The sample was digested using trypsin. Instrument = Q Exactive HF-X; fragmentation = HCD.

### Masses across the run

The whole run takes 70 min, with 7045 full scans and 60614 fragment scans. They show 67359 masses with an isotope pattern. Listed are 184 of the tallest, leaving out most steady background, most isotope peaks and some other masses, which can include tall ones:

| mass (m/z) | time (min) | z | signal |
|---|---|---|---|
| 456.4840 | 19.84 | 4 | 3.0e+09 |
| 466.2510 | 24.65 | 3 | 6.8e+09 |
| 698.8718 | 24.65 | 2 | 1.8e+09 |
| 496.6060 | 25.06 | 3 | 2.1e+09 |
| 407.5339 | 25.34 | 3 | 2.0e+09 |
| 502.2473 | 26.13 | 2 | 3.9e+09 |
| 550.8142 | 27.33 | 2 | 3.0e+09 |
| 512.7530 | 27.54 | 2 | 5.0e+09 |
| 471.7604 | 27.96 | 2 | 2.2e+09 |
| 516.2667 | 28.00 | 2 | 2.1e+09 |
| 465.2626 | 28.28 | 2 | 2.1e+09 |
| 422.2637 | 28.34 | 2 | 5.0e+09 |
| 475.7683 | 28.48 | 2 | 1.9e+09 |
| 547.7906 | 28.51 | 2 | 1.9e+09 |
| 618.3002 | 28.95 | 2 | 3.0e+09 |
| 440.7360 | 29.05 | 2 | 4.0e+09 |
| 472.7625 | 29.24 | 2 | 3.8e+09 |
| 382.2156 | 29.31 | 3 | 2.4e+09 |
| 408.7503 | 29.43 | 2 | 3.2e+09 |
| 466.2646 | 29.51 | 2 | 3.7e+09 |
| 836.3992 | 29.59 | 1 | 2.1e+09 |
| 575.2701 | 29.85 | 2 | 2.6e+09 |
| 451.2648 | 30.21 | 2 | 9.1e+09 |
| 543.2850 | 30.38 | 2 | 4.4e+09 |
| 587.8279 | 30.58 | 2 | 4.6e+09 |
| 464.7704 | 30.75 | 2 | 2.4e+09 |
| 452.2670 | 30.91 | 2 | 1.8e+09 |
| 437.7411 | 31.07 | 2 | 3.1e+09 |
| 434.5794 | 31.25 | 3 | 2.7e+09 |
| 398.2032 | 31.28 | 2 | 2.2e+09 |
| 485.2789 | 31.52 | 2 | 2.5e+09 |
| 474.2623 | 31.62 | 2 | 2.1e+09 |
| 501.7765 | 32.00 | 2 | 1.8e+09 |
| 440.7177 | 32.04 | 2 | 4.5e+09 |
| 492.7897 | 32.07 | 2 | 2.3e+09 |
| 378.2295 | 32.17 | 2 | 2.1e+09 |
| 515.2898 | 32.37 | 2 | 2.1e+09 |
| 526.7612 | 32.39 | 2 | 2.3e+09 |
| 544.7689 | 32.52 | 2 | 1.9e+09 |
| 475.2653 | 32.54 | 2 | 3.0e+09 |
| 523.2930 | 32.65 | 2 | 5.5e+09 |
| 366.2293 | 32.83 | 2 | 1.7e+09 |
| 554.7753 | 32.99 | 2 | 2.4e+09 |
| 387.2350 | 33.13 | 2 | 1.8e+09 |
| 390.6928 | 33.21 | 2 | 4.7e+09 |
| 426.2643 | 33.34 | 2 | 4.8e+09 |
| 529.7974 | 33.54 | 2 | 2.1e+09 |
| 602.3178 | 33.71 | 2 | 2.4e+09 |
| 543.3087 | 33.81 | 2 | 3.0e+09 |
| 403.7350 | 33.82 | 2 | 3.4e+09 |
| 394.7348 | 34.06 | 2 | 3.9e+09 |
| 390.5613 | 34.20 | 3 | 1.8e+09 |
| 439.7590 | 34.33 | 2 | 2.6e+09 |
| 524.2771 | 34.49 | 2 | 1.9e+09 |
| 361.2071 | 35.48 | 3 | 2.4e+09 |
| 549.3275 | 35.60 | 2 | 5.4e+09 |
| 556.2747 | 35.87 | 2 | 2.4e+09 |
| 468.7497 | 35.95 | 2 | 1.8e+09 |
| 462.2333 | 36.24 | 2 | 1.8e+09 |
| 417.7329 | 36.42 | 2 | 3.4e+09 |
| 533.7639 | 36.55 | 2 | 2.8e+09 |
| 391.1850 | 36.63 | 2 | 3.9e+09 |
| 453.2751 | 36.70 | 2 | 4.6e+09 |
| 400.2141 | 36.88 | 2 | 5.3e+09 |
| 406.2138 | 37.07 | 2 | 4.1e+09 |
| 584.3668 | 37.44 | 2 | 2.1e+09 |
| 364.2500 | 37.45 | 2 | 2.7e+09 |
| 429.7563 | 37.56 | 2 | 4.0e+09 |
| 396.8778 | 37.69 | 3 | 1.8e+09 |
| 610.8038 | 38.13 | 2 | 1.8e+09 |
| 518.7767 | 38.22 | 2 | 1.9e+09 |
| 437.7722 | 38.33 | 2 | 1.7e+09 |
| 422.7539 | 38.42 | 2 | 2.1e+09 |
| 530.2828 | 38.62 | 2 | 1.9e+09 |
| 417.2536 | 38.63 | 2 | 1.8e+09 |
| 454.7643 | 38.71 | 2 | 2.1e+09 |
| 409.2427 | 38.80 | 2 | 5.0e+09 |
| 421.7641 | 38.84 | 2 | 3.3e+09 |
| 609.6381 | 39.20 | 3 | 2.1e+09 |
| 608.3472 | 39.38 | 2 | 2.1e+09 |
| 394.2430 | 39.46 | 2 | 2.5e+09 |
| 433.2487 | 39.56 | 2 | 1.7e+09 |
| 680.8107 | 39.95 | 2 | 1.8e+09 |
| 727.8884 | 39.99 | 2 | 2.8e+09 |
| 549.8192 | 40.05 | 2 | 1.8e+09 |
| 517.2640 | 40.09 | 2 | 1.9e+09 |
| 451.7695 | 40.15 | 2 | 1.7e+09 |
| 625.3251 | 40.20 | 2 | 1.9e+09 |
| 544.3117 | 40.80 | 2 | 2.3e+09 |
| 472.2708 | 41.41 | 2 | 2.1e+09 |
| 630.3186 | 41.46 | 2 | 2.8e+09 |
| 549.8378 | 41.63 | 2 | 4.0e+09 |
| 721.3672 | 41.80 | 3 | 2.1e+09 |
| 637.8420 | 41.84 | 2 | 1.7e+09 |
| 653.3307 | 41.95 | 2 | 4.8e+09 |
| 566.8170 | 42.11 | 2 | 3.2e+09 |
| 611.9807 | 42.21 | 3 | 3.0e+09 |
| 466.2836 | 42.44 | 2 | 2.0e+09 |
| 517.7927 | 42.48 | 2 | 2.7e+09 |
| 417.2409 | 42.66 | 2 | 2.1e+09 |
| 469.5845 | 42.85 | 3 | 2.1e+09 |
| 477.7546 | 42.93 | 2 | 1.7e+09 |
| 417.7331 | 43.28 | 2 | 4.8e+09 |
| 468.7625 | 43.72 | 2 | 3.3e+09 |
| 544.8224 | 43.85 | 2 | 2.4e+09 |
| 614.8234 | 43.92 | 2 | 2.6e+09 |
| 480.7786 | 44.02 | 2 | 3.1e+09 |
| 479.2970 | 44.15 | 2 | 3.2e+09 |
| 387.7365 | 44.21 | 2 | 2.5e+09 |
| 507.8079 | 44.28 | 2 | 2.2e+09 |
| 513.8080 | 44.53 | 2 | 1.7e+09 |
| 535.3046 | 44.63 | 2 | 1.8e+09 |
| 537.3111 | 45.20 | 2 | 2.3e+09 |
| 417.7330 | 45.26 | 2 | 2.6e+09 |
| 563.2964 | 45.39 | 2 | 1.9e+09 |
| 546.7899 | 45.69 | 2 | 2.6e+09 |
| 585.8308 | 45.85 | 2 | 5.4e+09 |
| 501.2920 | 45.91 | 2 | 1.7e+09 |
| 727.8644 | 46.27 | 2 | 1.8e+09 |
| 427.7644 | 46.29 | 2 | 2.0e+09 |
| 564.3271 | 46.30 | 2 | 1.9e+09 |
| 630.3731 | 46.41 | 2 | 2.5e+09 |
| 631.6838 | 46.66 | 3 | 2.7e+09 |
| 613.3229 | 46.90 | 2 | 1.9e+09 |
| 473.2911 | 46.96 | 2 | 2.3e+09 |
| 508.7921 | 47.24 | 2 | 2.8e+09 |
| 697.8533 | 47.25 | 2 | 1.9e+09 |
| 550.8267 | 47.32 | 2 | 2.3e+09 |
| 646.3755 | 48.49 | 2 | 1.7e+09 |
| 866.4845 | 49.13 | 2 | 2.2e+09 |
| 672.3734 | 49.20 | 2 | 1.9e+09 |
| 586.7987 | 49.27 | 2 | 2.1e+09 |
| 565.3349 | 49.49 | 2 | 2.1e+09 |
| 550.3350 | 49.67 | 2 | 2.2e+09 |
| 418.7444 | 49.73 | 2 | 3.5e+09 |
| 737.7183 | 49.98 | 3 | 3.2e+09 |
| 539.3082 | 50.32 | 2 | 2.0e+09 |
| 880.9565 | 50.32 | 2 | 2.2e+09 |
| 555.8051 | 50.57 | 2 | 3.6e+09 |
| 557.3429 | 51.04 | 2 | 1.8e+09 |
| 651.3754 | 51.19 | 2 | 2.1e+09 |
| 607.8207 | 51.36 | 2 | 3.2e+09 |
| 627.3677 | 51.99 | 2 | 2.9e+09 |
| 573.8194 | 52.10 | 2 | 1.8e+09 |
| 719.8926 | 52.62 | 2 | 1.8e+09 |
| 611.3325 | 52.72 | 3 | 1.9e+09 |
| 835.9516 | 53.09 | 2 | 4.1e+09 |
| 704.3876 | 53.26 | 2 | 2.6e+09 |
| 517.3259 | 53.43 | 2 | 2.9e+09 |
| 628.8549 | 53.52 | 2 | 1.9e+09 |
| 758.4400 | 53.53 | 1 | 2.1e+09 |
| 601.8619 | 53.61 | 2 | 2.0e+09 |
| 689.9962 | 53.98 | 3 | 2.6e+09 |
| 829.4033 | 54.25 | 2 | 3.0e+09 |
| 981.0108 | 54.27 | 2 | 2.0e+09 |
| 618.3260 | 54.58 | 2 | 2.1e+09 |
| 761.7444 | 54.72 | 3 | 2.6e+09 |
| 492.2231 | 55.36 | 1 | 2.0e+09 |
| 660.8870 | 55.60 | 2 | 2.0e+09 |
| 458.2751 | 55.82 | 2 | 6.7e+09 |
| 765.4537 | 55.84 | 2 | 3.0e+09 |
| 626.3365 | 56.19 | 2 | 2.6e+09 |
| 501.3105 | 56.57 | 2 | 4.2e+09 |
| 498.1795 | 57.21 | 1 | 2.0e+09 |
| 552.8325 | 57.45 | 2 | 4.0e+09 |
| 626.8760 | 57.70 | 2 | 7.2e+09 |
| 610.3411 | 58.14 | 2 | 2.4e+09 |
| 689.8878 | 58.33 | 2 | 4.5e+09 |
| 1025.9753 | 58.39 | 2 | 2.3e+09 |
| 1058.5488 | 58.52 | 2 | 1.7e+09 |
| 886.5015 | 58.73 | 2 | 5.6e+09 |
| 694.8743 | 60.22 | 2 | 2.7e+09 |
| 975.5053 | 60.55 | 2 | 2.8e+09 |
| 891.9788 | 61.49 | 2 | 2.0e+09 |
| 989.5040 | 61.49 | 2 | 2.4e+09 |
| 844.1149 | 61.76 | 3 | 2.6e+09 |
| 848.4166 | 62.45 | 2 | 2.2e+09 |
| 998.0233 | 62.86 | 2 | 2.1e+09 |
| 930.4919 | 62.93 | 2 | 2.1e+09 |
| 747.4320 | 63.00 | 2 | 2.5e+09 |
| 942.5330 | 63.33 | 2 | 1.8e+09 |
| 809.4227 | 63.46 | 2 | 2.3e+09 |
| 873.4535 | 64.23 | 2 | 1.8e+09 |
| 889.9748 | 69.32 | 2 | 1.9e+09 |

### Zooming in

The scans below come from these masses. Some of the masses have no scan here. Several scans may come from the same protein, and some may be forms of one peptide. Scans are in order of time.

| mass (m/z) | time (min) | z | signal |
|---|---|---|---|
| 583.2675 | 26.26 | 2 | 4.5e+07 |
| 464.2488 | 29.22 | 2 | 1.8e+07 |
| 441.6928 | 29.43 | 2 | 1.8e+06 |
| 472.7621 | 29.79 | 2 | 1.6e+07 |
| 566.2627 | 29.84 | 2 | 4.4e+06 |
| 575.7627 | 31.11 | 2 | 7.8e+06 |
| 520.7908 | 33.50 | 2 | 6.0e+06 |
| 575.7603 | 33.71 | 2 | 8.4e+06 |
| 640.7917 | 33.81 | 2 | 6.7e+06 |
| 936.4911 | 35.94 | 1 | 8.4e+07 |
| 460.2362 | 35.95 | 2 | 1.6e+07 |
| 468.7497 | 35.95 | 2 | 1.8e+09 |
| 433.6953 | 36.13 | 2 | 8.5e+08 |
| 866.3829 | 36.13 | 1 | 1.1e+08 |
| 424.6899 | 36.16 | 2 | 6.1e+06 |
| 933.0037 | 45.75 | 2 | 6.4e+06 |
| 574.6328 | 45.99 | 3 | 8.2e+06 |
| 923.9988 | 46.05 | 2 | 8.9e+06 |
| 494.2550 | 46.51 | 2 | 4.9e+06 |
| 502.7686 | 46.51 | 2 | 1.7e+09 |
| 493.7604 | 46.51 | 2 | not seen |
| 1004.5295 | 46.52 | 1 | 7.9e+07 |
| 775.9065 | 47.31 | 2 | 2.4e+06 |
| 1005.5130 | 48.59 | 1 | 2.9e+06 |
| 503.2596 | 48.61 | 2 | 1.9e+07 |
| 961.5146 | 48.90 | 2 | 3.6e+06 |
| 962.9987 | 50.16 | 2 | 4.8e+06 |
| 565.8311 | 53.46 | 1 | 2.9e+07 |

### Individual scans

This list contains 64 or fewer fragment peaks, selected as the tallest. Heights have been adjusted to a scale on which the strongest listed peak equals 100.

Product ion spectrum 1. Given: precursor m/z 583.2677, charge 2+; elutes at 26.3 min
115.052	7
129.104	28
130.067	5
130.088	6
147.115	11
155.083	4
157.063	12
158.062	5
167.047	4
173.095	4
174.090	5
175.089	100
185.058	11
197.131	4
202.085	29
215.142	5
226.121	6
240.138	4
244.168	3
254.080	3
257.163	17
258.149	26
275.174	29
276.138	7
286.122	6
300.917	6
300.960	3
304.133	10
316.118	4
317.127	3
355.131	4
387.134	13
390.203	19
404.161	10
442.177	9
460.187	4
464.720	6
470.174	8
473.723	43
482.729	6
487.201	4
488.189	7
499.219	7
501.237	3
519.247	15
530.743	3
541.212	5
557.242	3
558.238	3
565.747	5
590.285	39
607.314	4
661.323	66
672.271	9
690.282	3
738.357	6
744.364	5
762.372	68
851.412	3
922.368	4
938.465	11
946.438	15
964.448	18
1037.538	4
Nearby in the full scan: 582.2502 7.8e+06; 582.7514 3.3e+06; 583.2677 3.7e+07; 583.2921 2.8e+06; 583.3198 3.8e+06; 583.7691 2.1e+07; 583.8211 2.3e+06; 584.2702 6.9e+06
Proposed peptides:
#1 SNW[+15.9949]TAAEDQK 90%
Ion assignments: y1-H2O+ = 129.104 | y1-NH3+ = 130.088 | y1+ = 147.115 | int TA-H2O = 155.083 | int TA = 173.095 | a2+ = 174.090 | b2-NH3+ = 185.058 | b2+ = 202.085 | y2-H2O+ = 257.163 | y2-NH3+ = 258.149 | y2+ = 275.174 | int W[+15.9949]T-CO = 276.138 | int W[+15.9949]T-H2O = 286.122 | int W[+15.9949]T = 304.133 | int AED = 316.118 | int NW[+15.9949] = 317.127 | b3-NH3+ = 387.134 | y3+ = 390.203 | b3+ = 404.161 | y8-H2O++ = 473.723 | y8++ = 482.729 | b4-H2O+ = 487.201 | b4-NH3+ = 488.189 | y4-H2O+ = 501.237 | y4+ = 519.247 | y9-H2O++ = 530.743 | b5-H2O+ = 558.238 | y5+ = 590.285 | y6+ = 661.323 | y7-H2O+ = 744.364 | y7+ = 762.372 | y8-H2O+ = 946.438 | y8+ = 964.448

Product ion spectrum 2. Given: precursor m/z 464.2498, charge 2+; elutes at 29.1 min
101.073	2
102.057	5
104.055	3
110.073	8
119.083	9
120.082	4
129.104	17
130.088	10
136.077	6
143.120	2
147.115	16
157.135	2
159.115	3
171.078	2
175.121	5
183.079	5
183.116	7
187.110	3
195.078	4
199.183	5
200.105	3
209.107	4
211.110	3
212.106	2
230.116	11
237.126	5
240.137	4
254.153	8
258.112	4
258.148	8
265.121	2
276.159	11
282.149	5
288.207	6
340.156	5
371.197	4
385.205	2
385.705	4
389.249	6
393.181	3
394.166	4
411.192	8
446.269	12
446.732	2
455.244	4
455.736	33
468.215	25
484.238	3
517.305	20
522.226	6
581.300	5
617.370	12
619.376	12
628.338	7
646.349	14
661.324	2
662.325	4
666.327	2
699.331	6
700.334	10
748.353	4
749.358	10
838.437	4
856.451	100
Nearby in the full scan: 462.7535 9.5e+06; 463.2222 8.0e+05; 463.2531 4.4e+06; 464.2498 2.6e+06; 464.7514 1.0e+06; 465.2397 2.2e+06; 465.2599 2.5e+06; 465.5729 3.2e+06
Proposed peptides:
#1 AQ[-17.0265]VEAGLEK 65%
Ion assignments: Imm-E = 102.057 | y1-H2O+ = 129.104 | y1-NH3+ = 130.088 | y1+ = 147.115 | b2+ = 183.079 | int Q[-17.0265]V-CO = 183.116 | int Q[-17.0265]V = 211.110 | a3+ = 254.153 | int EAG = 258.112 | y2-H2O+ = 258.148 | b3-NH3+ = 265.121 | y2+ = 276.159 | b3+ = 282.149 | int Q[-17.0265]VE = 340.156 | int EAGL = 371.197 | y3+ = 389.249 | b4-H2O+ = 393.181 | b4-NH3+ = 394.166 | b4+ = 411.192 | y4+ = 446.269 | precursor-H2O++ = 455.244 | precursor-NH3++ = 455.736 | y5+ = 517.305 | b6-NH3+ = 522.226 | y6-H2O+ = 628.338 | y6+ = 646.349 | y8-H2O+ = 838.437 | y8+ = 856.451

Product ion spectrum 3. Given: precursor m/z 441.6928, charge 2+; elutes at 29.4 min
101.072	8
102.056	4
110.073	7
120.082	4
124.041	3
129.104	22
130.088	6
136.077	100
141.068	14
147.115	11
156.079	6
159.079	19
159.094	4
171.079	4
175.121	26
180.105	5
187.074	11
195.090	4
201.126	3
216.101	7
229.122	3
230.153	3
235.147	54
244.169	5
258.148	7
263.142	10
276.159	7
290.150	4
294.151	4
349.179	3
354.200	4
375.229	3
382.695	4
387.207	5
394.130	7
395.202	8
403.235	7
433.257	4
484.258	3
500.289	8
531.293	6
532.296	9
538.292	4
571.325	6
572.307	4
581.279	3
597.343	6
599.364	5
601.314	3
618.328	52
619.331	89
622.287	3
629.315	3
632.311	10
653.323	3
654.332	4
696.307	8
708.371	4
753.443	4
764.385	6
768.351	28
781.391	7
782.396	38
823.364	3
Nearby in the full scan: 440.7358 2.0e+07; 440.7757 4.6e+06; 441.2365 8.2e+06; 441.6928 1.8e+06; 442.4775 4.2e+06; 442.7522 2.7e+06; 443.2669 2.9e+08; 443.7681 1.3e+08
Proposed peptides:
#1 GEDWTM[+15.9949]K 90%
Ion assignments: Imm-E = 102.056 | y1-H2O+ = 129.104 | y1-NH3+ = 130.088 | y1+ = 147.115 | a2+ = 159.079 | Imm-W = 159.094 | b2+ = 187.074 | y2-CH4SO+ = 230.153 | y2+ = 294.151 | y3+ = 395.202 | y4+ = 581.279 | y5-CH4SO+ = 632.311 | y5+ = 696.307
Likely co-fragmented peptide: VYSQLDR (2+), giving y1+ = 175.121 | b2+ = 263.142 | y2+ = 290.150 | y3+ = 403.235 | y4+ = 531.293 | y5+ = 618.328 | y6+ = 781.391

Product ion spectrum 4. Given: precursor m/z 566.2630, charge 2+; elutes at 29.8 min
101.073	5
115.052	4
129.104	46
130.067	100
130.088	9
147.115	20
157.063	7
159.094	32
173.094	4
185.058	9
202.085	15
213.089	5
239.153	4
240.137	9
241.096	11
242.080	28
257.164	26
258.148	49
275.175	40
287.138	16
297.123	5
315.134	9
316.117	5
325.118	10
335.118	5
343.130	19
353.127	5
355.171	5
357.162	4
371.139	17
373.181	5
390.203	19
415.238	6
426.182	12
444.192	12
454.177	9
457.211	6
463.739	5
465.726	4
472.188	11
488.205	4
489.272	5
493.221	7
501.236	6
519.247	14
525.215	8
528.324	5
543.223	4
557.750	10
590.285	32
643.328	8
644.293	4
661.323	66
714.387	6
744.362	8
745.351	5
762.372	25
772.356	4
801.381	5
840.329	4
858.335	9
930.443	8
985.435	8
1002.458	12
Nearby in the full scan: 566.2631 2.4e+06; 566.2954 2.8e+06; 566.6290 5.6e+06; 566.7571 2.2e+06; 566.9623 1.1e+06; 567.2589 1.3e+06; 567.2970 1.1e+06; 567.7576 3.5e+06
Compared with scan 1, this peptide measures about 34.01 Da lighter. Shared peaks include scan 1's b2+, y1+, y2+, y3+, y4+, y5+ and y6+. Moved by the same mass, divided by the ion's charge: that scan's y8+ to 930.443, y8++ to 465.726.
Proposed peptides:
#1 SNWT[-18.0106]AAEDQK 55%
Ion assignments: Imm-Q = 101.073 | y1-H2O+ = 129.104 | y1-NH3+ = 130.088 | y1+ = 147.115 | Imm-W = 159.094 | b2-NH3+ = 185.058 | b2+ = 202.085 | y2-H2O+ = 257.164 | y2-NH3+ = 258.148 | y2+ = 275.175 | int AED = 316.117 | b3-NH3+ = 371.139 | y3+ = 390.203 | b4-NH3+ = 454.177 | y8-NH3++ = 457.211 | y8++ = 465.726 | y4-H2O+ = 501.236 | y4+ = 519.247 | b5-NH3+ = 525.215 | precursor-NH3++ = 557.750 | y5+ = 590.285 | y6-NH3+ = 644.293 | y6+ = 661.323 | y7+ = 744.362 | b8-NH3+ = 840.329 | y8+ = 930.443

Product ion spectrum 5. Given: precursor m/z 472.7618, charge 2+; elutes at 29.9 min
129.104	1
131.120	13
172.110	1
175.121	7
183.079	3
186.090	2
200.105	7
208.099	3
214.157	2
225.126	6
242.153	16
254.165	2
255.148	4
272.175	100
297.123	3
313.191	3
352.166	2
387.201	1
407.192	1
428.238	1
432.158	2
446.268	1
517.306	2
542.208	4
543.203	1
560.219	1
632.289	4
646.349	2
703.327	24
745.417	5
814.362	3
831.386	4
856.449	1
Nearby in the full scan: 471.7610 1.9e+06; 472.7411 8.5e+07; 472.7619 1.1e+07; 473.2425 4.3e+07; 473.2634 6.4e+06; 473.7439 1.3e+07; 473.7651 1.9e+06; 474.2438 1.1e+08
Proposed peptides:
#1 AQVEAGLEK 90%
Ion assignments: y1-H2O+ = 129.104 | a2+ = 172.110 | b2-NH3+ = 183.079 | b2+ = 200.105 | y8-H2O++ = 428.238 | y4+ = 446.268 | y5+ = 517.306 | y6+ = 646.349 | y7+ = 745.417 | y8-NH3+ = 856.449
Likely co-fragmented peptide: IQANMDPR (2+), giving y1+ = 175.121 | b2+ = 242.153 | y2+ = 272.175 | b3+ = 313.191 | y3+ = 387.201 | y5+ = 632.289 | y6+ = 703.327 | y7+ = 831.386

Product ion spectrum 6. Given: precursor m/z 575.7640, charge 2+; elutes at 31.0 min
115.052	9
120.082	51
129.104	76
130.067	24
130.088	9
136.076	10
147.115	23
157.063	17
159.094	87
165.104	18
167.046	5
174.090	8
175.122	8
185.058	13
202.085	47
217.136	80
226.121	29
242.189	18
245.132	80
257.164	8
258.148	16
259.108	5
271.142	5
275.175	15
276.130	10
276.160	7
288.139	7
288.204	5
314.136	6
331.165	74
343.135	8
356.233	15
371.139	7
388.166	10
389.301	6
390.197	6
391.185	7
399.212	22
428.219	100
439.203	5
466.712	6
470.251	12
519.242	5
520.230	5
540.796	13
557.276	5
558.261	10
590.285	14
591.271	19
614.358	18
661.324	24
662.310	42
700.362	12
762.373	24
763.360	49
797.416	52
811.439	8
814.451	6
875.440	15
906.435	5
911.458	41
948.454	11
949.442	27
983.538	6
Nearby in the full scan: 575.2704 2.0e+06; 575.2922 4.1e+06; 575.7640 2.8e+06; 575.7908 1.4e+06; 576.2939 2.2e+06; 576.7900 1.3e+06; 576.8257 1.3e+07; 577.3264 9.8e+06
Proposed peptides:
#1 SNWTAAEDQ[+0.9840]K 50%
#2 SNWTAAEDQK as its M+1 isotope 5%
Ion assignments (best match): y1-H2O+ = 129.104 | y1-NH3+ = 130.088 | y1+ = 147.115 | Imm-W = 159.094 | a2+ = 174.090 | b2-NH3+ = 185.058 | b2+ = 202.085 | y2-H2O+ = 258.148 | y2+ = 276.160 | b3-NH3+ = 371.139 | b3+ = 388.166 | y3+ = 391.185 | y8-NH3++ = 466.712 | y4+ = 520.230 | y5+ = 591.271 | y6+ = 662.310 | y7+ = 763.360 | y8+ = 949.442

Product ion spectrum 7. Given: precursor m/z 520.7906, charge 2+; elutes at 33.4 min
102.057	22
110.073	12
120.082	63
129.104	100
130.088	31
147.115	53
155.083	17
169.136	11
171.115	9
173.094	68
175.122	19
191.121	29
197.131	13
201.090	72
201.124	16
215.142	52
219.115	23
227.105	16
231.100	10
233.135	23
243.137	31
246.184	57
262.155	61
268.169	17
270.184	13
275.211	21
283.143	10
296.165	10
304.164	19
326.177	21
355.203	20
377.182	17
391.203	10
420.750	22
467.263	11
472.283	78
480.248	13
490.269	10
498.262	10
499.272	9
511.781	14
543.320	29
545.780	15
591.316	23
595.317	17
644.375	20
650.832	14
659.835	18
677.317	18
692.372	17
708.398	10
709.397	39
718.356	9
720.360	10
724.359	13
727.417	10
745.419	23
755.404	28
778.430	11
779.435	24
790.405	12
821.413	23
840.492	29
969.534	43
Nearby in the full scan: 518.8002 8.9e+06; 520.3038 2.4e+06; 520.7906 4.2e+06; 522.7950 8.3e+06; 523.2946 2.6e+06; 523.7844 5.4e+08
Proposed peptides:
#1 AEIT[-18.0106]TAPEVK 50%
Ion assignments: Imm-E = 102.057 | y1-H2O+ = 129.104 | y1-NH3+ = 130.088 | y1+ = 147.115 | a2+ = 173.094 | b2+ = 201.090 | y2+ = 246.184 | b3-H2O+ = 296.165 | int EIT[-18.0106] = 326.177 | y7-H2O++ = 355.203 | y8++ = 420.750 | y4+ = 472.283 | b5-H2O+ = 480.248 | b5+ = 498.262 | precursor-H2O++ = 511.781 | y5+ = 543.320 | y6+ = 644.375 | y7-H2O+ = 709.397 | y8+ = 840.492 | y9+ = 969.534

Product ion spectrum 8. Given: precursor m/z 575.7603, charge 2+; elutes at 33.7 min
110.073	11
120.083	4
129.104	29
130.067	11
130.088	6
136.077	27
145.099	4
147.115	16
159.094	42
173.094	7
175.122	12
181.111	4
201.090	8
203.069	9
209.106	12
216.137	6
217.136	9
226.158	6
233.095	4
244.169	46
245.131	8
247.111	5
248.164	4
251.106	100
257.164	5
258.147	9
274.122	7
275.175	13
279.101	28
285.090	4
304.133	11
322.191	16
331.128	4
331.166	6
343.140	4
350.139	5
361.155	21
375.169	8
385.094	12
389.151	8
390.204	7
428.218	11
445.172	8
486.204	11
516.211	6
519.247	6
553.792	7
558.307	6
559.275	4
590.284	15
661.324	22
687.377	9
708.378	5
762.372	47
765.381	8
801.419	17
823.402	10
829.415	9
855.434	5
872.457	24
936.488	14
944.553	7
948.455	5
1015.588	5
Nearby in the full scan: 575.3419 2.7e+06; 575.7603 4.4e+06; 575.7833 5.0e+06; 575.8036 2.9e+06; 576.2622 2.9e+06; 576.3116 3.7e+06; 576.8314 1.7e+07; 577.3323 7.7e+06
Relative to scan 1, the neutral mass is about 15.01 Da lighter. Recurring here: that scan's y1+, y2+, y3+, y4+, y5+, y6+ and y7+. Moved by the same mass: scan 1's b3+ to 389.151.
Proposed peptides:
#1 SN[+0.9840]WTAAEDQK 98%
Ion assignments: y1-H2O+ = 129.104 | y1-NH3+ = 130.088 | y1+ = 147.115 | Imm-W = 159.094 | b2+ = 203.069 | y2-H2O+ = 257.164 | y2-NH3+ = 258.147 | y2+ = 275.175 | y6++ = 331.166 | a3+ = 361.155 | b3+ = 389.151 | y3+ = 390.204 | y4+ = 519.247 | y5+ = 590.284 | y6+ = 661.324 | y7+ = 762.372 | y8+ = 948.455

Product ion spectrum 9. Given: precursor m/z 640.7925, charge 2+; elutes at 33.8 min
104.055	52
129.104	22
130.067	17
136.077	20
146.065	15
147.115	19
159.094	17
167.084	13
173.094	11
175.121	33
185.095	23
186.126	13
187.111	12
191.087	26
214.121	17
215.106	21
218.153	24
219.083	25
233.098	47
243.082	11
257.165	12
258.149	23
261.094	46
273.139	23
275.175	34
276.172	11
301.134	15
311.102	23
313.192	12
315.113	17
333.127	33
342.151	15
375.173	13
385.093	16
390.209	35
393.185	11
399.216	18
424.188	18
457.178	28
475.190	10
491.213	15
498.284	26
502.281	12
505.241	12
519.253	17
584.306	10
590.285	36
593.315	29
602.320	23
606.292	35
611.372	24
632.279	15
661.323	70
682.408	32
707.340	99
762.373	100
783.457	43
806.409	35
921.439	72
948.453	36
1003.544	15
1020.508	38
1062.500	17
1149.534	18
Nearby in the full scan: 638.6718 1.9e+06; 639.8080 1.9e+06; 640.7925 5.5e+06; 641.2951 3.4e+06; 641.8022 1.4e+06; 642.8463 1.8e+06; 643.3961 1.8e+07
Against scan 1, this peptide measures about 115.05 Da heavier. Shared peaks include scan 1's y1+, y2+, y5+, y6+ and y7+.
Proposed peptides:
#1 MSNWTAAEDQK 99%
Ion assignments: Imm-M = 104.055 | y1-H2O+ = 129.104 | y1+ = 147.115 | Imm-W = 159.094 | a2+ = 191.087 | b2+ = 219.083 | y2-H2O+ = 257.165 | y2-NH3+ = 258.149 | y2+ = 275.175 | b3-H2O+ = 315.113 | b3+ = 333.127 | y5+ = 590.285 | precursor-NH3++ = 632.279 | y6+ = 661.323 | y7+ = 762.373 | y8+ = 948.453 | y9+ = 1062.500 | y10+ = 1149.534

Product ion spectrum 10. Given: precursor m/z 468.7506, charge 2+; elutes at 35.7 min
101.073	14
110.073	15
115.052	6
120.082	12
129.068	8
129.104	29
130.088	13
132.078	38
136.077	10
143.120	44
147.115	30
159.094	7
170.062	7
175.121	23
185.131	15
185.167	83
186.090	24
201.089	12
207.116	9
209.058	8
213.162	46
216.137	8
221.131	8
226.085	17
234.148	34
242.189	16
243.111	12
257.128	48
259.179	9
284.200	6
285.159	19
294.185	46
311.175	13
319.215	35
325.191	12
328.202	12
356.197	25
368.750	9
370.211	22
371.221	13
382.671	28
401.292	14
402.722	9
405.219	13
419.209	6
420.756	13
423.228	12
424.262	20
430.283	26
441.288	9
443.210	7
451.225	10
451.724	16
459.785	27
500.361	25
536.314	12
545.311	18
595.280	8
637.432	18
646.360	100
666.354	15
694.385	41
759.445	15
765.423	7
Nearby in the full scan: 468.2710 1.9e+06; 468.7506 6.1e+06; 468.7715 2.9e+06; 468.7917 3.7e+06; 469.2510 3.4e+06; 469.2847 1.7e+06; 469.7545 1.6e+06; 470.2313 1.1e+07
Proposed peptides:
#1 NQGTLEFK 99%
Ion assignments: Imm-Q = 101.073 | Imm-F = 120.082 | y1-H2O+ = 129.104 | y1-NH3+ = 130.088 | y1+ = 147.115 | b2-NH3+ = 226.085 | b2+ = 243.111 | y2+ = 294.185 | y7-H2O++ = 402.722 | y3-H2O+ = 405.219 | y3+ = 423.228 | y4+ = 536.314 | y6+ = 694.385

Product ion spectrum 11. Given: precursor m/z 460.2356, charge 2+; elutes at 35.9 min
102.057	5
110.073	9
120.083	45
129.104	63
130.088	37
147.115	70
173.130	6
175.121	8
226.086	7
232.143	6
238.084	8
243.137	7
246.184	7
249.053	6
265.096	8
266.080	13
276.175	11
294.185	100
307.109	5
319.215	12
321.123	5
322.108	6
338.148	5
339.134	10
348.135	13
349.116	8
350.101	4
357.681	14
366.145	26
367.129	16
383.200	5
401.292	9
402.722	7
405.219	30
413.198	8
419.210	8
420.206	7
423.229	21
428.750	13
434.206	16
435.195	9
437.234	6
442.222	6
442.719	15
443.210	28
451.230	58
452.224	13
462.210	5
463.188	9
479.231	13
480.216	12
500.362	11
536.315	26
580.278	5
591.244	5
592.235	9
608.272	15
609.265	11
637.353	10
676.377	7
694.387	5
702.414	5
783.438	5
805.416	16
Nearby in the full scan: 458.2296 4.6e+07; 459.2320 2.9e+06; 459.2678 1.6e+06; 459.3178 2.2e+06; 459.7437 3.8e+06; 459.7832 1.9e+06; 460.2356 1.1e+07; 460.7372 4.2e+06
Compared with scan 10, the neutral mass is about 17.03 Da lighter. The peaks in common include that scan's y1+, y2+, y3+, y4+ and y6+. Shifted by that mass: that scan's b2+ to 226.086.
Proposed peptides:
#1 N[-17.0265]QGTLEFK 65%
#2 NQ[-17.0265]GTLEFK 10%
Ion assignments (best match): Imm-E = 102.057 | Imm-F = 120.083 | y1-H2O+ = 129.104 | y1-NH3+ = 130.088 | y1+ = 147.115 | b2+ = 226.086 | int LE = 243.137 | b3-H2O+ = 265.096 | b3-NH3+ = 266.080 | y2-H2O+ = 276.175 | y2+ = 294.185 | b4-H2O+ = 366.145 | b4-NH3+ = 367.129 | y7-H2O++ = 402.722 | y3-H2O+ = 405.219 | y3+ = 423.229 | precursor-H2O++ = 451.230 | b5-H2O+ = 479.231 | b5-NH3+ = 480.216 | y4+ = 536.315 | b6-H2O+ = 608.272 | b6-NH3+ = 609.265 | y6-H2O+ = 676.377 | y6+ = 694.387 | y7-NH3+ = 805.416

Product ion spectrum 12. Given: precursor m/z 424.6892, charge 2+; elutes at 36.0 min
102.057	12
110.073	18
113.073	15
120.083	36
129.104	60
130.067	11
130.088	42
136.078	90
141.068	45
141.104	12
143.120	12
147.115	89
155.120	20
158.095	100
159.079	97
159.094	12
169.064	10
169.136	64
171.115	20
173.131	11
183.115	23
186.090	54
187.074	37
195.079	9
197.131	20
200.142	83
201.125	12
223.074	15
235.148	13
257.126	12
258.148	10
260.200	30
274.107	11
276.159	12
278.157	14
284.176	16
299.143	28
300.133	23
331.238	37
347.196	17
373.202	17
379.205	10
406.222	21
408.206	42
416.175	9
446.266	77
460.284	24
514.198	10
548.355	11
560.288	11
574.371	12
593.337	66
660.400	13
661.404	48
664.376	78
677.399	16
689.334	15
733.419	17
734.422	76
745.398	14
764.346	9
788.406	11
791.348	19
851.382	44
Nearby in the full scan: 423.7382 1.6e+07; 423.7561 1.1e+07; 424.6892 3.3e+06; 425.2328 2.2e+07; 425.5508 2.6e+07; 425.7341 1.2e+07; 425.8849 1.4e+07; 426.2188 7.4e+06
Proposed peptides:
#1 GED[-18.0106]WTMK 60%
#2 GE[-18.0106]DWTMK 5%
#3 GEDWT[-18.0106]MK 5%
Ion assignments (best match): Imm-E = 102.057 | y1-H2O+ = 129.104 | y1-NH3+ = 130.088 | y1+ = 147.115 | a2+ = 159.079 | Imm-W = 159.094 | b2-H2O+ = 169.064 | b2+ = 187.074 | y2+ = 278.157 | y3+ = 379.205 | precursor-NH3++ = 416.175 | y6+ = 791.348

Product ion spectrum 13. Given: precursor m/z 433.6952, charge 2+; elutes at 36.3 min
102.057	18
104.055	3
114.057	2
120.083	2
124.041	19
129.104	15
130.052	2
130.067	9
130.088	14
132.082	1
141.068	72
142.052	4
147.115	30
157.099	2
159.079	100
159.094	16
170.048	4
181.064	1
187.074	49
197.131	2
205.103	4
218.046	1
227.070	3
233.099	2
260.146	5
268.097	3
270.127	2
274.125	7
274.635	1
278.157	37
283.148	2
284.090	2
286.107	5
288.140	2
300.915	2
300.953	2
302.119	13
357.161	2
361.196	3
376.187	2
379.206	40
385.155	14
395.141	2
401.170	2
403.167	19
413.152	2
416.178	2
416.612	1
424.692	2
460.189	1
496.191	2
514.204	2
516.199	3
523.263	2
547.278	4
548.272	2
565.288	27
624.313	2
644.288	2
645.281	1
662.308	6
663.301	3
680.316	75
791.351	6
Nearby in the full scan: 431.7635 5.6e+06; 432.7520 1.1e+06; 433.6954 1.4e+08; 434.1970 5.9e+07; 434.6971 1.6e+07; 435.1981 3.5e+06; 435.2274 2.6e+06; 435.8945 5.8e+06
Compared with scan 3, the neutral mass is about 16.00 Da lighter. The peaks in common include scan 3's b2+ and y1+. Moved by the same mass: that scan's y2+ to 278.157, y3+ to 379.206, y4+ to 565.288, y5+ to 680.316.
Proposed peptides:
#1 GEDWTMK 99%
Ion assignments: Imm-E = 102.057 | Imm-M = 104.055 | y1-H2O+ = 129.104 | y1-NH3+ = 130.088 | y1+ = 147.115 | a2+ = 159.079 | Imm-W = 159.094 | b2+ = 187.074 | int TM-CO = 205.103 | int TM = 233.099 | y2-H2O+ = 260.146 | int WT-H2O = 270.127 | y4-NH3++ = 274.635 | y2+ = 278.157 | y4++ = 283.148 | b3-H2O+ = 284.090 | int WT = 288.140 | int DW = 302.119 | y3-H2O+ = 361.196 | y3+ = 379.206 | int DWT-H2O = 385.155 | int DWT = 403.167 | precursor-H2O++ = 424.692 | y4-H2O+ = 547.278 | y4+ = 565.288 | y5-H2O+ = 662.308 | y5+ = 680.316 | y6-H2O+ = 791.351

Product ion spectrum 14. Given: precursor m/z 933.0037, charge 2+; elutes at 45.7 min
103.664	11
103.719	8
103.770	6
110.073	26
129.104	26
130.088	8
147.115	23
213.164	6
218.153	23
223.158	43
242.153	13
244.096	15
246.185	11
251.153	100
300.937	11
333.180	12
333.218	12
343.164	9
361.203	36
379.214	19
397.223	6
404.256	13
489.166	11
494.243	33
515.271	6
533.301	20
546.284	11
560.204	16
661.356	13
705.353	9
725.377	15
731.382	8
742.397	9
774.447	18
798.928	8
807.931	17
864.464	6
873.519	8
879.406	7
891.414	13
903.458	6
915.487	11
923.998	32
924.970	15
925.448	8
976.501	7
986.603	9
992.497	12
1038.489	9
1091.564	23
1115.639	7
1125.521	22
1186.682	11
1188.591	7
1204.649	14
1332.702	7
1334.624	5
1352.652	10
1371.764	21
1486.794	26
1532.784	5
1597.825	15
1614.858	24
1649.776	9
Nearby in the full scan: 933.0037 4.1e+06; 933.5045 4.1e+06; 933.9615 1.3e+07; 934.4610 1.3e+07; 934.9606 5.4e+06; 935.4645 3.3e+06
Proposed peptides:
#1 HLQDGQAELVLQEASVK 99%
Ion assignments: Imm-H = 110.073 | y1-H2O+ = 129.104 | y1-NH3+ = 130.088 | y1+ = 147.115 | int LV = 213.164 | a2+ = 223.158 | int LQ = 242.153 | int QD = 244.096 | y2+ = 246.185 | b2+ = 251.153 | y3+ = 333.218 | b3-H2O+ = 361.203 | b3+ = 379.214 | y4+ = 404.256 | b4+ = 494.243 | y5+ = 533.301 | b10++ = 546.284 | y6+ = 661.356 | b13++ = 731.382 | y7+ = 774.447 | y15-H2O++ = 798.928 | y15++ = 807.931 | y8+ = 873.519 | b8+ = 879.406 | precursor-H2O++ = 923.998 | y9+ = 986.603 | b9+ = 992.497 | b10+ = 1091.564 | y10+ = 1115.639 | y11+ = 1186.682 | b11+ = 1204.649 | b12+ = 1332.702 | y13+ = 1371.764 | y14+ = 1486.794 | b14+ = 1532.784 | y15-NH3+ = 1597.825 | y15+ = 1614.858
Likely co-fragmented peptide: KAWENLSFGEGDTVDAK (2+), giving y2+ = 218.153 | y3+ = 333.180 | b4+ = 515.271 | y7+ = 705.353 | b6+ = 742.397 | y9+ = 891.414 | b8+ = 976.501 | y10+ = 1038.489 | y11+ = 1125.521 | b12+ = 1334.624 | y13+ = 1352.652 | b15+ = 1649.776

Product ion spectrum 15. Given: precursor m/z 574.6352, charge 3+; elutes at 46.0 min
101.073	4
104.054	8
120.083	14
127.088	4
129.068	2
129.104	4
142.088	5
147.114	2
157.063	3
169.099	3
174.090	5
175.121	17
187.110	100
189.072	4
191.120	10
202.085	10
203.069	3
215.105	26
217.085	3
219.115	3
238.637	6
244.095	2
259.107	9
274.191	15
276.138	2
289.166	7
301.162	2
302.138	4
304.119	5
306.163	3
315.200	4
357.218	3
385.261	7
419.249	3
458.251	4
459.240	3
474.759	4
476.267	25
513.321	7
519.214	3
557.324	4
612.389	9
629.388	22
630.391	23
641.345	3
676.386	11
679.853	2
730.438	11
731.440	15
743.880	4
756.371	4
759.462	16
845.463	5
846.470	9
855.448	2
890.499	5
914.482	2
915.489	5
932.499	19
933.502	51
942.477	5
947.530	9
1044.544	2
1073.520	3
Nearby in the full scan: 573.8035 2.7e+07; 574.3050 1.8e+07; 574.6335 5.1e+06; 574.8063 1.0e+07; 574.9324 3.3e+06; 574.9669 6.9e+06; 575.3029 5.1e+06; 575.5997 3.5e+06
Proposed peptides:
#1 AFQQN[+0.9840]KNDVSIPGFR 20%
#2 AFQQNKN[+0.9840]DVSIPGFR 15%
#3 AFQQNKNDVSIPGFR as its M+1 isotope 10%
Ion assignments (best match): Imm-Q = 101.073 | Imm-F = 120.083 | y1+ = 175.121 | a2+ = 191.120 | b2+ = 219.115 | y4++ = 238.637 | y4-NH3+ = 459.240 | y4+ = 476.267 | y6+ = 676.386 | y12-NH3++ = 679.853 | y13-NH3++ = 743.880

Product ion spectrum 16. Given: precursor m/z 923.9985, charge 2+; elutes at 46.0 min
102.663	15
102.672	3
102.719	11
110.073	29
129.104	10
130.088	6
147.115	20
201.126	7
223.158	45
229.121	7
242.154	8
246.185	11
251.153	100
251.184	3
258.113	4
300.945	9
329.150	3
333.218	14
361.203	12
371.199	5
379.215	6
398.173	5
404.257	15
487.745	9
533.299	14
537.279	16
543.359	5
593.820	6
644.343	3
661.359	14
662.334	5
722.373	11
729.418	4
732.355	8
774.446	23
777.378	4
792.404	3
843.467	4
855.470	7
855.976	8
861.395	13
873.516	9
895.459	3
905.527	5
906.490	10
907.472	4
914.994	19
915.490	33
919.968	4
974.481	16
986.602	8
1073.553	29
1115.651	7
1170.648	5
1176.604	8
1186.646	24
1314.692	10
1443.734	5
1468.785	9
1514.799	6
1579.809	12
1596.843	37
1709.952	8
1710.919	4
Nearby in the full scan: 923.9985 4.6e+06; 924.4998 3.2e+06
Compared with scan 14, the neutral mass is about 18.01 Da lighter. Recurring here: scan 14's y3+, y4+, y5+, y6+, y7+, y8+, y9+ and y10+. Moved by the same mass, divided by the ion's charge: scan 14's b8+ to 861.395, b9+ to 974.481, b10+ to 1073.553, b10++ to 537.279, b11+ to 1186.646.
Proposed peptides:
#1 HLQD[-18.0106]GQAELVLQEASVK 85%
Ion assignments: Imm-H = 110.073 | y1-H2O+ = 129.104 | y1-NH3+ = 130.088 | y1+ = 147.115 | a2+ = 223.158 | int LQ = 242.154 | y2+ = 246.185 | b2+ = 251.153 | int QE = 258.113 | int QAE = 329.150 | y3+ = 333.218 | b3-H2O+ = 361.203 | int LQE = 371.199 | b3+ = 379.215 | y4+ = 404.257 | b9++ = 487.745 | y5+ = 533.299 | b10++ = 537.279 | b11++ = 593.820 | y6+ = 661.359 | b13++ = 722.373 | b7+ = 732.355 | y7+ = 774.446 | b15-H2O++ = 792.404 | y16++ = 855.470 | y16++ iso1 = 855.976 | b8+ = 861.395 | y8+ = 873.516 | precursor-H2O++ = 914.994 | precursor-NH3++ = 915.490 | b9+ = 974.481 | y9+ = 986.602 | b10+ = 1073.553 | y10+ = 1115.651 | b11+ = 1186.646 | b12+ = 1314.692 | b13+ = 1443.734 | y14+ = 1468.785 | y15-NH3+ = 1579.809 | y15+ = 1596.843

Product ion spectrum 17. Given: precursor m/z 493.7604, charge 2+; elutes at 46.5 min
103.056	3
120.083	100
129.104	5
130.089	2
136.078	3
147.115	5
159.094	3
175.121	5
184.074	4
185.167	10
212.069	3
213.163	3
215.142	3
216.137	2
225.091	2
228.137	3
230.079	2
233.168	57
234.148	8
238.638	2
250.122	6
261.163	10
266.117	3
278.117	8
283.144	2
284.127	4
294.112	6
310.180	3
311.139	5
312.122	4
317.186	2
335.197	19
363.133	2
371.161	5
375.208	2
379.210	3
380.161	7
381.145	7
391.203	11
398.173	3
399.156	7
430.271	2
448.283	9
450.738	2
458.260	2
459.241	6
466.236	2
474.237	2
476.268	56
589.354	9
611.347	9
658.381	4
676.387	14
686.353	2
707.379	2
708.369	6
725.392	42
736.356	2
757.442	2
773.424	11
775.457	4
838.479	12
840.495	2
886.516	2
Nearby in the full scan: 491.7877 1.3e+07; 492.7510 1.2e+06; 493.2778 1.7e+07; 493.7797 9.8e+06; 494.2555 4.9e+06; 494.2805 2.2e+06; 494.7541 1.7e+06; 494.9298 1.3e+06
Proposed peptides:
#1 ND[-18.0106]VSIPGFR 85%
Ion assignments: Imm-F = 120.083 | y1+ = 175.121 | a2+ = 184.074 | b2+ = 212.069 | y4++ = 238.638 | int D[-18.0106]VS-H2O = 266.117 | a3+ = 283.144 | int D[-18.0106]VS = 284.127 | b3-NH3+ = 294.112 | b3+ = 311.139 | y3+ = 379.210 | b4-H2O+ = 380.161 | b4-NH3+ = 381.145 | b4+ = 398.173 | y4-H2O+ = 458.260 | y4-NH3+ = 459.241 | y4+ = 476.268 | y5+ = 589.354 | y6-H2O+ = 658.381 | y6+ = 676.387 | y7-H2O+ = 757.442 | y7+ = 775.457

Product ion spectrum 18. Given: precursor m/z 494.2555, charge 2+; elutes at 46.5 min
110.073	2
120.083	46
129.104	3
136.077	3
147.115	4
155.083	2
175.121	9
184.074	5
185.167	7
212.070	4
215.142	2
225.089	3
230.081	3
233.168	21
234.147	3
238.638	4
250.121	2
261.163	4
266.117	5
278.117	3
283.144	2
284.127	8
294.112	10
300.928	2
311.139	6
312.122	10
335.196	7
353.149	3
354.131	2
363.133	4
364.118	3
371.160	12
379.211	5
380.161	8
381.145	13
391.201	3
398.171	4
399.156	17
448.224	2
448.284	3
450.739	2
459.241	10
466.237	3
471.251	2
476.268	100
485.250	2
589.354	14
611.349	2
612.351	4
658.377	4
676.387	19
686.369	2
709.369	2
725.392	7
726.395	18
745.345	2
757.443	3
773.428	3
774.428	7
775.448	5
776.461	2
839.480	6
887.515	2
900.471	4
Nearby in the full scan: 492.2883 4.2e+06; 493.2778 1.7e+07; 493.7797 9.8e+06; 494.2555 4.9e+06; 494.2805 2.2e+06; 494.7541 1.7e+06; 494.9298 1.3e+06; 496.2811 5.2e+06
Relative to scan 17, this peptide measures about 0.99 Da heavier. Shared peaks include that scan's y1+, y3+, y4+, y4++, y5+ and y6+. Moved by the same mass: scan 17's b3+ to 312.122, b4+ to 399.156.
Proposed peptides:
#1 N[-17.0265]DVSIPGFR 70%
Ion assignments: Imm-F = 120.083 | int PG = 155.083 | y1+ = 175.121 | y4++ = 238.638 | a3+ = 284.127 | b3-H2O+ = 294.112 | b3+ = 312.122 | a4+ = 371.160 | y3+ = 379.211 | b4-H2O+ = 381.145 | b4+ = 399.156 | y4-NH3+ = 459.241 | y4+ = 476.268 | precursor-H2O++ = 485.250 | y5+ = 589.354 | y6-H2O+ = 658.377 | y6+ = 676.387 | y7-H2O+ = 757.443

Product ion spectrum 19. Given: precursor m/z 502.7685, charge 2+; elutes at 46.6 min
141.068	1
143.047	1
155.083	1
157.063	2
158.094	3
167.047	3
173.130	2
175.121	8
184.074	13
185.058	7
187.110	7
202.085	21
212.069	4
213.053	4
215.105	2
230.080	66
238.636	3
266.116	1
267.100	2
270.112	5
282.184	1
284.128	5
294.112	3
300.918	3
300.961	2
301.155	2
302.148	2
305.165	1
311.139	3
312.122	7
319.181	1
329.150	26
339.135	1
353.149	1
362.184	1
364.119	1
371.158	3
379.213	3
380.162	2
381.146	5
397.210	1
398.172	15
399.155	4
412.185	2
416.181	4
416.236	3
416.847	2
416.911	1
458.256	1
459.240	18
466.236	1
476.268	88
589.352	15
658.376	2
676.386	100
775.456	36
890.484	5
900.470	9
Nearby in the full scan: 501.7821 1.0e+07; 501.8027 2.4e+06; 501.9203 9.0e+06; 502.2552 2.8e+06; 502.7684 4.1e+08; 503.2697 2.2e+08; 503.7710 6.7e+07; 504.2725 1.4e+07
Compared with scan 17, the neutral mass is about 18.02 Da heavier. Recurring here: scan 17's y1+, y3+, y4+, y4++, y5+, y6+ and y7+. Moved by the same mass: that scan's b2+ to 230.080, b3+ to 329.150, b4+ to 416.181.
Proposed peptides:
#1 NDVSIPGFR 99%
Ion assignments: int PG = 155.083 | y1-NH3+ = 158.094 | y1+ = 175.121 | int VS = 187.110 | a2+ = 202.085 | b2-H2O+ = 212.069 | b2-NH3+ = 213.053 | int DV = 215.105 | b2+ = 230.080 | y4++ = 238.636 | a3+ = 301.155 | y2-NH3+ = 305.165 | b3-H2O+ = 311.139 | b3-NH3+ = 312.122 | b3+ = 329.150 | y3-NH3+ = 362.184 | y3+ = 379.213 | b4-H2O+ = 398.172 | b4-NH3+ = 399.155 | b4+ = 416.181 | y4-H2O+ = 458.256 | y4-NH3+ = 459.240 | y4+ = 476.268 | y5+ = 589.352 | y6-H2O+ = 658.376 | y6+ = 676.386 | y7+ = 775.456 | y8+ = 890.484

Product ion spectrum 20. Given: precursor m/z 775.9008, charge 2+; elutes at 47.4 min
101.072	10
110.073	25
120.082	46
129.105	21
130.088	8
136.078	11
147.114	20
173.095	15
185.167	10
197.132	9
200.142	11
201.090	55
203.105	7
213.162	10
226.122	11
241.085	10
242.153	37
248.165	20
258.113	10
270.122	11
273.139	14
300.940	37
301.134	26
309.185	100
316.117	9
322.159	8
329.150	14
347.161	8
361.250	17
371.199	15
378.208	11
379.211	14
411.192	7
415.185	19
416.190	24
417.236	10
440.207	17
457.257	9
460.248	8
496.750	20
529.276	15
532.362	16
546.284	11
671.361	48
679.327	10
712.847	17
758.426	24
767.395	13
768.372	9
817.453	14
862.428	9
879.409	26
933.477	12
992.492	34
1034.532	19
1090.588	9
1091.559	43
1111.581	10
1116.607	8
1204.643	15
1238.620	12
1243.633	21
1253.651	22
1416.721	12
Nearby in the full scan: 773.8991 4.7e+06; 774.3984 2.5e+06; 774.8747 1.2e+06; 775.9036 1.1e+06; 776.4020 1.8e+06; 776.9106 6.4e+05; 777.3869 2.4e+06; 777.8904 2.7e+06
Against scan 14, the neutral mass is about 314.21 Da lighter. Recurring here: that scan's b3+, b8+, b9+, b10+, b10++ and b11+. Moved by the same mass: that scan's y7+ to 460.248 (y4+ here).
Proposed peptides:
#1 HLQDGQAELVLQEA 80%
Ion assignments: Imm-Q = 101.072 | Imm-H = 110.073 | y2-H2O+ = 201.090 | y3-H2O+ = 329.150 | y3+ = 347.161 | int LQE = 371.199 | b3+ = 379.211 | b8++ = 440.207 | y4+ = 460.248 | b9++ = 496.750 | b10++ = 546.284 | b6+ = 679.327 | precursor-NH3++ = 767.395 | b8+ = 879.409 | b9+ = 992.492 | b10+ = 1091.559 | b11+ = 1204.643

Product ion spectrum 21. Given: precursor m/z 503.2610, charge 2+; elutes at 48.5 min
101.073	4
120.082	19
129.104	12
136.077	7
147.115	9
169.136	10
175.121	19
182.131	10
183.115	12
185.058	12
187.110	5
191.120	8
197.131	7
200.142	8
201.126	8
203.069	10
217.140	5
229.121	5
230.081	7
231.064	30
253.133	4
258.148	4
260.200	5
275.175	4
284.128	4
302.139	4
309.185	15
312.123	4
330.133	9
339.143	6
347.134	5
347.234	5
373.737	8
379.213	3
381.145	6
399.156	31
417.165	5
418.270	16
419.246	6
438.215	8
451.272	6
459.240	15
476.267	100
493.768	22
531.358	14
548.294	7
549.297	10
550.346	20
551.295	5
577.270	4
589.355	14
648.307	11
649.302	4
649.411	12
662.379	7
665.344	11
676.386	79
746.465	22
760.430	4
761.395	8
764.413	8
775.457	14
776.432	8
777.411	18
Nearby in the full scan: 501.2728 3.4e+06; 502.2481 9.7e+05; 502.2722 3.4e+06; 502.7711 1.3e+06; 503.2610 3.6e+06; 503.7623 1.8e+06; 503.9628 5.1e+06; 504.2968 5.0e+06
Relative to scan 19, the neutral mass is about 0.99 Da heavier. Shared peaks include scan 19's y1+, y3+, y4+, y5+, y6+ and y7+. Shifted by that mass: that scan's b2+ to 231.064, b3+ to 330.133, b4+ to 417.165.
Proposed peptides:
#1 N[+0.9840]DVSIPGFR 98%
Ion assignments: Imm-F = 120.082 | y1+ = 175.121 | int SI-H2O = 183.115 | int VS = 187.110 | int SI = 201.126 | a2+ = 203.069 | b2+ = 231.064 | a3+ = 302.139 | b3-H2O+ = 312.123 | b3+ = 330.133 | y3+ = 379.213 | b4-H2O+ = 399.156 | b4+ = 417.165 | y4-NH3+ = 459.240 | y4+ = 476.267 | y5+ = 589.355 | y6+ = 676.386 | y7+ = 775.457

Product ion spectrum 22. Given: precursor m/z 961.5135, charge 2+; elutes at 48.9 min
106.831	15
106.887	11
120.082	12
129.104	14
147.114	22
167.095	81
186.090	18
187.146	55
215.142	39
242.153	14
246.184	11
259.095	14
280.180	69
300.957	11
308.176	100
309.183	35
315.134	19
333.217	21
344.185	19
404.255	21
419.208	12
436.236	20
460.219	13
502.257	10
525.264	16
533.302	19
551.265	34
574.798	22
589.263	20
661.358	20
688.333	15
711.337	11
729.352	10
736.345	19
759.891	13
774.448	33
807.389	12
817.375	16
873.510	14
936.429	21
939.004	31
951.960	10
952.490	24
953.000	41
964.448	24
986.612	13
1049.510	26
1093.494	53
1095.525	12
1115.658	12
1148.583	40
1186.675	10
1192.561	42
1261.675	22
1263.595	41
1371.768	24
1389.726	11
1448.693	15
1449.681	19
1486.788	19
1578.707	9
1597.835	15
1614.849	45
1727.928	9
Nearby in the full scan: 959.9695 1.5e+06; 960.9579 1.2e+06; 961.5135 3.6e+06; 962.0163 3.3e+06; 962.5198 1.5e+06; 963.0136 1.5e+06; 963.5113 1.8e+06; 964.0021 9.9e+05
Relative to scan 14, this peptide measures about 57.02 Da heavier. Shared peaks include scan 14's y7+, y8+, y9+, y10+, y11+, y13+, y14+ and y15+. Moved by the same mass: that scan's b2+ to 308.176, b3+ to 436.236, b4+ to 551.265, b8+ to 936.429, b9+ to 1049.510.
Proposed peptides:
#1 H[+57.0215]LQDGQAELVLQEASVK 85%
Ion assignments: y1-H2O+ = 129.104 | y1+ = 147.114 | a1+ = 167.095 | int GQ = 186.090 | int LQ = 242.153 | y2+ = 246.184 | a2+ = 280.180 | b2+ = 308.176 | y3+ = 333.217 | y4+ = 404.255 | b3-NH3+ = 419.208 | b3+ = 436.236 | b9++ = 525.264 | y5+ = 533.302 | b4+ = 551.265 | b10++ = 574.798 | y6+ = 661.358 | b6+ = 736.345 | b13++ = 759.891 | y7+ = 774.448 | b7+ = 807.389 | y8+ = 873.510 | b8+ = 936.429 | precursor-NH3++ = 953.000 | y9+ = 986.612 | b9+ = 1049.510 | y10+ = 1115.658 | b10+ = 1148.583 | y11+ = 1186.675 | b11+ = 1261.675 | y13+ = 1371.768 | b12+ = 1389.726 | y14+ = 1486.788 | y15-NH3+ = 1597.835 | y15+ = 1614.849 | y16+ = 1727.928

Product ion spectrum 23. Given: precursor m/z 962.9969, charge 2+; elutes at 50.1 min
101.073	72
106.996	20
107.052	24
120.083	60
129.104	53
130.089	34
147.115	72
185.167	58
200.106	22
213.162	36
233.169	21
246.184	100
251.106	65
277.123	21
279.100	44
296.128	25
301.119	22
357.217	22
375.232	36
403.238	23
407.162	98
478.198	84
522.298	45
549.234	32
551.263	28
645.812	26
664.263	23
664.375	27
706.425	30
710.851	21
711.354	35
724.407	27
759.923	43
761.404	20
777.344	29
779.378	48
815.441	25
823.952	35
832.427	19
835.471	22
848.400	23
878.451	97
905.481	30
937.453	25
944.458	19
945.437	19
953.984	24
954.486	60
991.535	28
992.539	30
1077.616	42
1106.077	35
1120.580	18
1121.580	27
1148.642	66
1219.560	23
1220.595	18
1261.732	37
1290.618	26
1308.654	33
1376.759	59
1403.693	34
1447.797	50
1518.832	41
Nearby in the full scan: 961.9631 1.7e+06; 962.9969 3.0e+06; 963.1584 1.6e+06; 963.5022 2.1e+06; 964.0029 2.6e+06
Proposed peptides:
#1 DYQAADLANKEALFEVK 99%
Ion assignments: Imm-Q = 101.073 | Imm-F = 120.083 | y1-H2O+ = 129.104 | y1-NH3+ = 130.089 | y1+ = 147.115 | int QA = 200.106 | y2+ = 246.184 | a2+ = 251.106 | int FE = 277.123 | b2+ = 279.100 | y3-H2O+ = 357.217 | y3+ = 375.232 | b3+ = 407.162 | b4+ = 478.198 | y4+ = 522.298 | b5+ = 549.234 | b12++ = 645.812 | b6+ = 664.263 | y6+ = 706.425 | y13++ = 724.407 | y14++ = 759.923 | b7+ = 777.344 | y15-NH3++ = 815.441 | y15++ = 823.952 | y7+ = 835.471 | b8+ = 848.400 | y16++ = 905.481 | precursor-H2O++ = 953.984 | precursor-NH3++ = 954.486 | y9+ = 1077.616 | y10+ = 1148.642 | b11+ = 1219.560 | y11+ = 1261.732 | b12+ = 1290.618 | y12+ = 1376.759 | b13+ = 1403.693 | y13+ = 1447.797 | y14+ = 1518.832

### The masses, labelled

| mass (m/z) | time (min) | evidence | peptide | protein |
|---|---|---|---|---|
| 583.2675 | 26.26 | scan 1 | SNW[+15.9949]TAAEDQK | tig |
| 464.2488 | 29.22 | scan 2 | AQ[-17.0265]VEAGLEK (uncertain) | tig, if the peptide is right |
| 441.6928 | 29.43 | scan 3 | GEDWTM[+15.9949]K | tig |
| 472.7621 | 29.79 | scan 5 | AQVEAGLEK | tig |
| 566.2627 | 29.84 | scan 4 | SNWT[-18.0106]AAEDQK (uncertain) | tig, if the peptide is right |
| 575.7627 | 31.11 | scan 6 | SNWTAAEDQ[+0.9840]K (only a guess) | tig, if the peptide is right |
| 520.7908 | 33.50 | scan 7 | AEIT[-18.0106]TAPEVK (uncertain) | tig, if the peptide is right |
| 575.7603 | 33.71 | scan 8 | SN[+0.9840]WTAAEDQK | tig |
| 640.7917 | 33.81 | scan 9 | MSNWTAAEDQK | tig |
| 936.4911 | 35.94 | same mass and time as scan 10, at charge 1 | NQGTLEFK | tig |
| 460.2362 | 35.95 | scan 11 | N[-17.0265]QGTLEFK (uncertain) | tig, if the peptide is right |
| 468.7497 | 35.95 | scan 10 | NQGTLEFK | tig |
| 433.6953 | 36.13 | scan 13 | GEDWTMK | tig |
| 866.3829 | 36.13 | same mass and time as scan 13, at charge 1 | GEDWTMK | tig |
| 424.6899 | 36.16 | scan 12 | GED[-18.0106]WTMK (uncertain) | tig, if the peptide is right |
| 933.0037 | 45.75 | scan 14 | HLQDGQAELVLQEASVK | tig |
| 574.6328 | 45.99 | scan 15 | AFQQN[+0.9840]KNDVSIPGFR (only a guess) | tig, if the peptide is right |
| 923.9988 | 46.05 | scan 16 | HLQD[-18.0106]GQAELVLQEASVK | tig |
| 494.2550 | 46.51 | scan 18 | N[-17.0265]DVSIPGFR (uncertain) | tig, if the peptide is right |
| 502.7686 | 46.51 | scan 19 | NDVSIPGFR | tig |
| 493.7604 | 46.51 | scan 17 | ND[-18.0106]VSIPGFR | tig |
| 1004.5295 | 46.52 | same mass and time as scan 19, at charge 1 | NDVSIPGFR | tig |
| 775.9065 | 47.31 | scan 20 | HLQDGQAELVLQEA (uncertain) | tig, if the peptide is right |
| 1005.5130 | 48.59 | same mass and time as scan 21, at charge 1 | N[+0.9840]DVSIPGFR | tig |
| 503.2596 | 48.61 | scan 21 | N[+0.9840]DVSIPGFR | tig |
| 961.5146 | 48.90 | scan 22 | H[+57.0215]LQDGQAELVLQEASVK | tig |
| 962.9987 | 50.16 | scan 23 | DYQAADLANKEALFEVK | tig |
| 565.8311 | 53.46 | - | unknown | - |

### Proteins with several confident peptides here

- Scans 1, 3, 5, 8, 9, 10, 13, 14, 16, 17, 19, 21, 22 and 23: 8 peptides of Trigger factor (tig, A0ABM9UZM0). These scans cover residues 1-19, 23-31, 38-46, 102-108, 145-161 and 224-240 of its 431 residues. Scans 2, 4, 6, 7, 11, 12, 15, 18 and 20 may belong here too.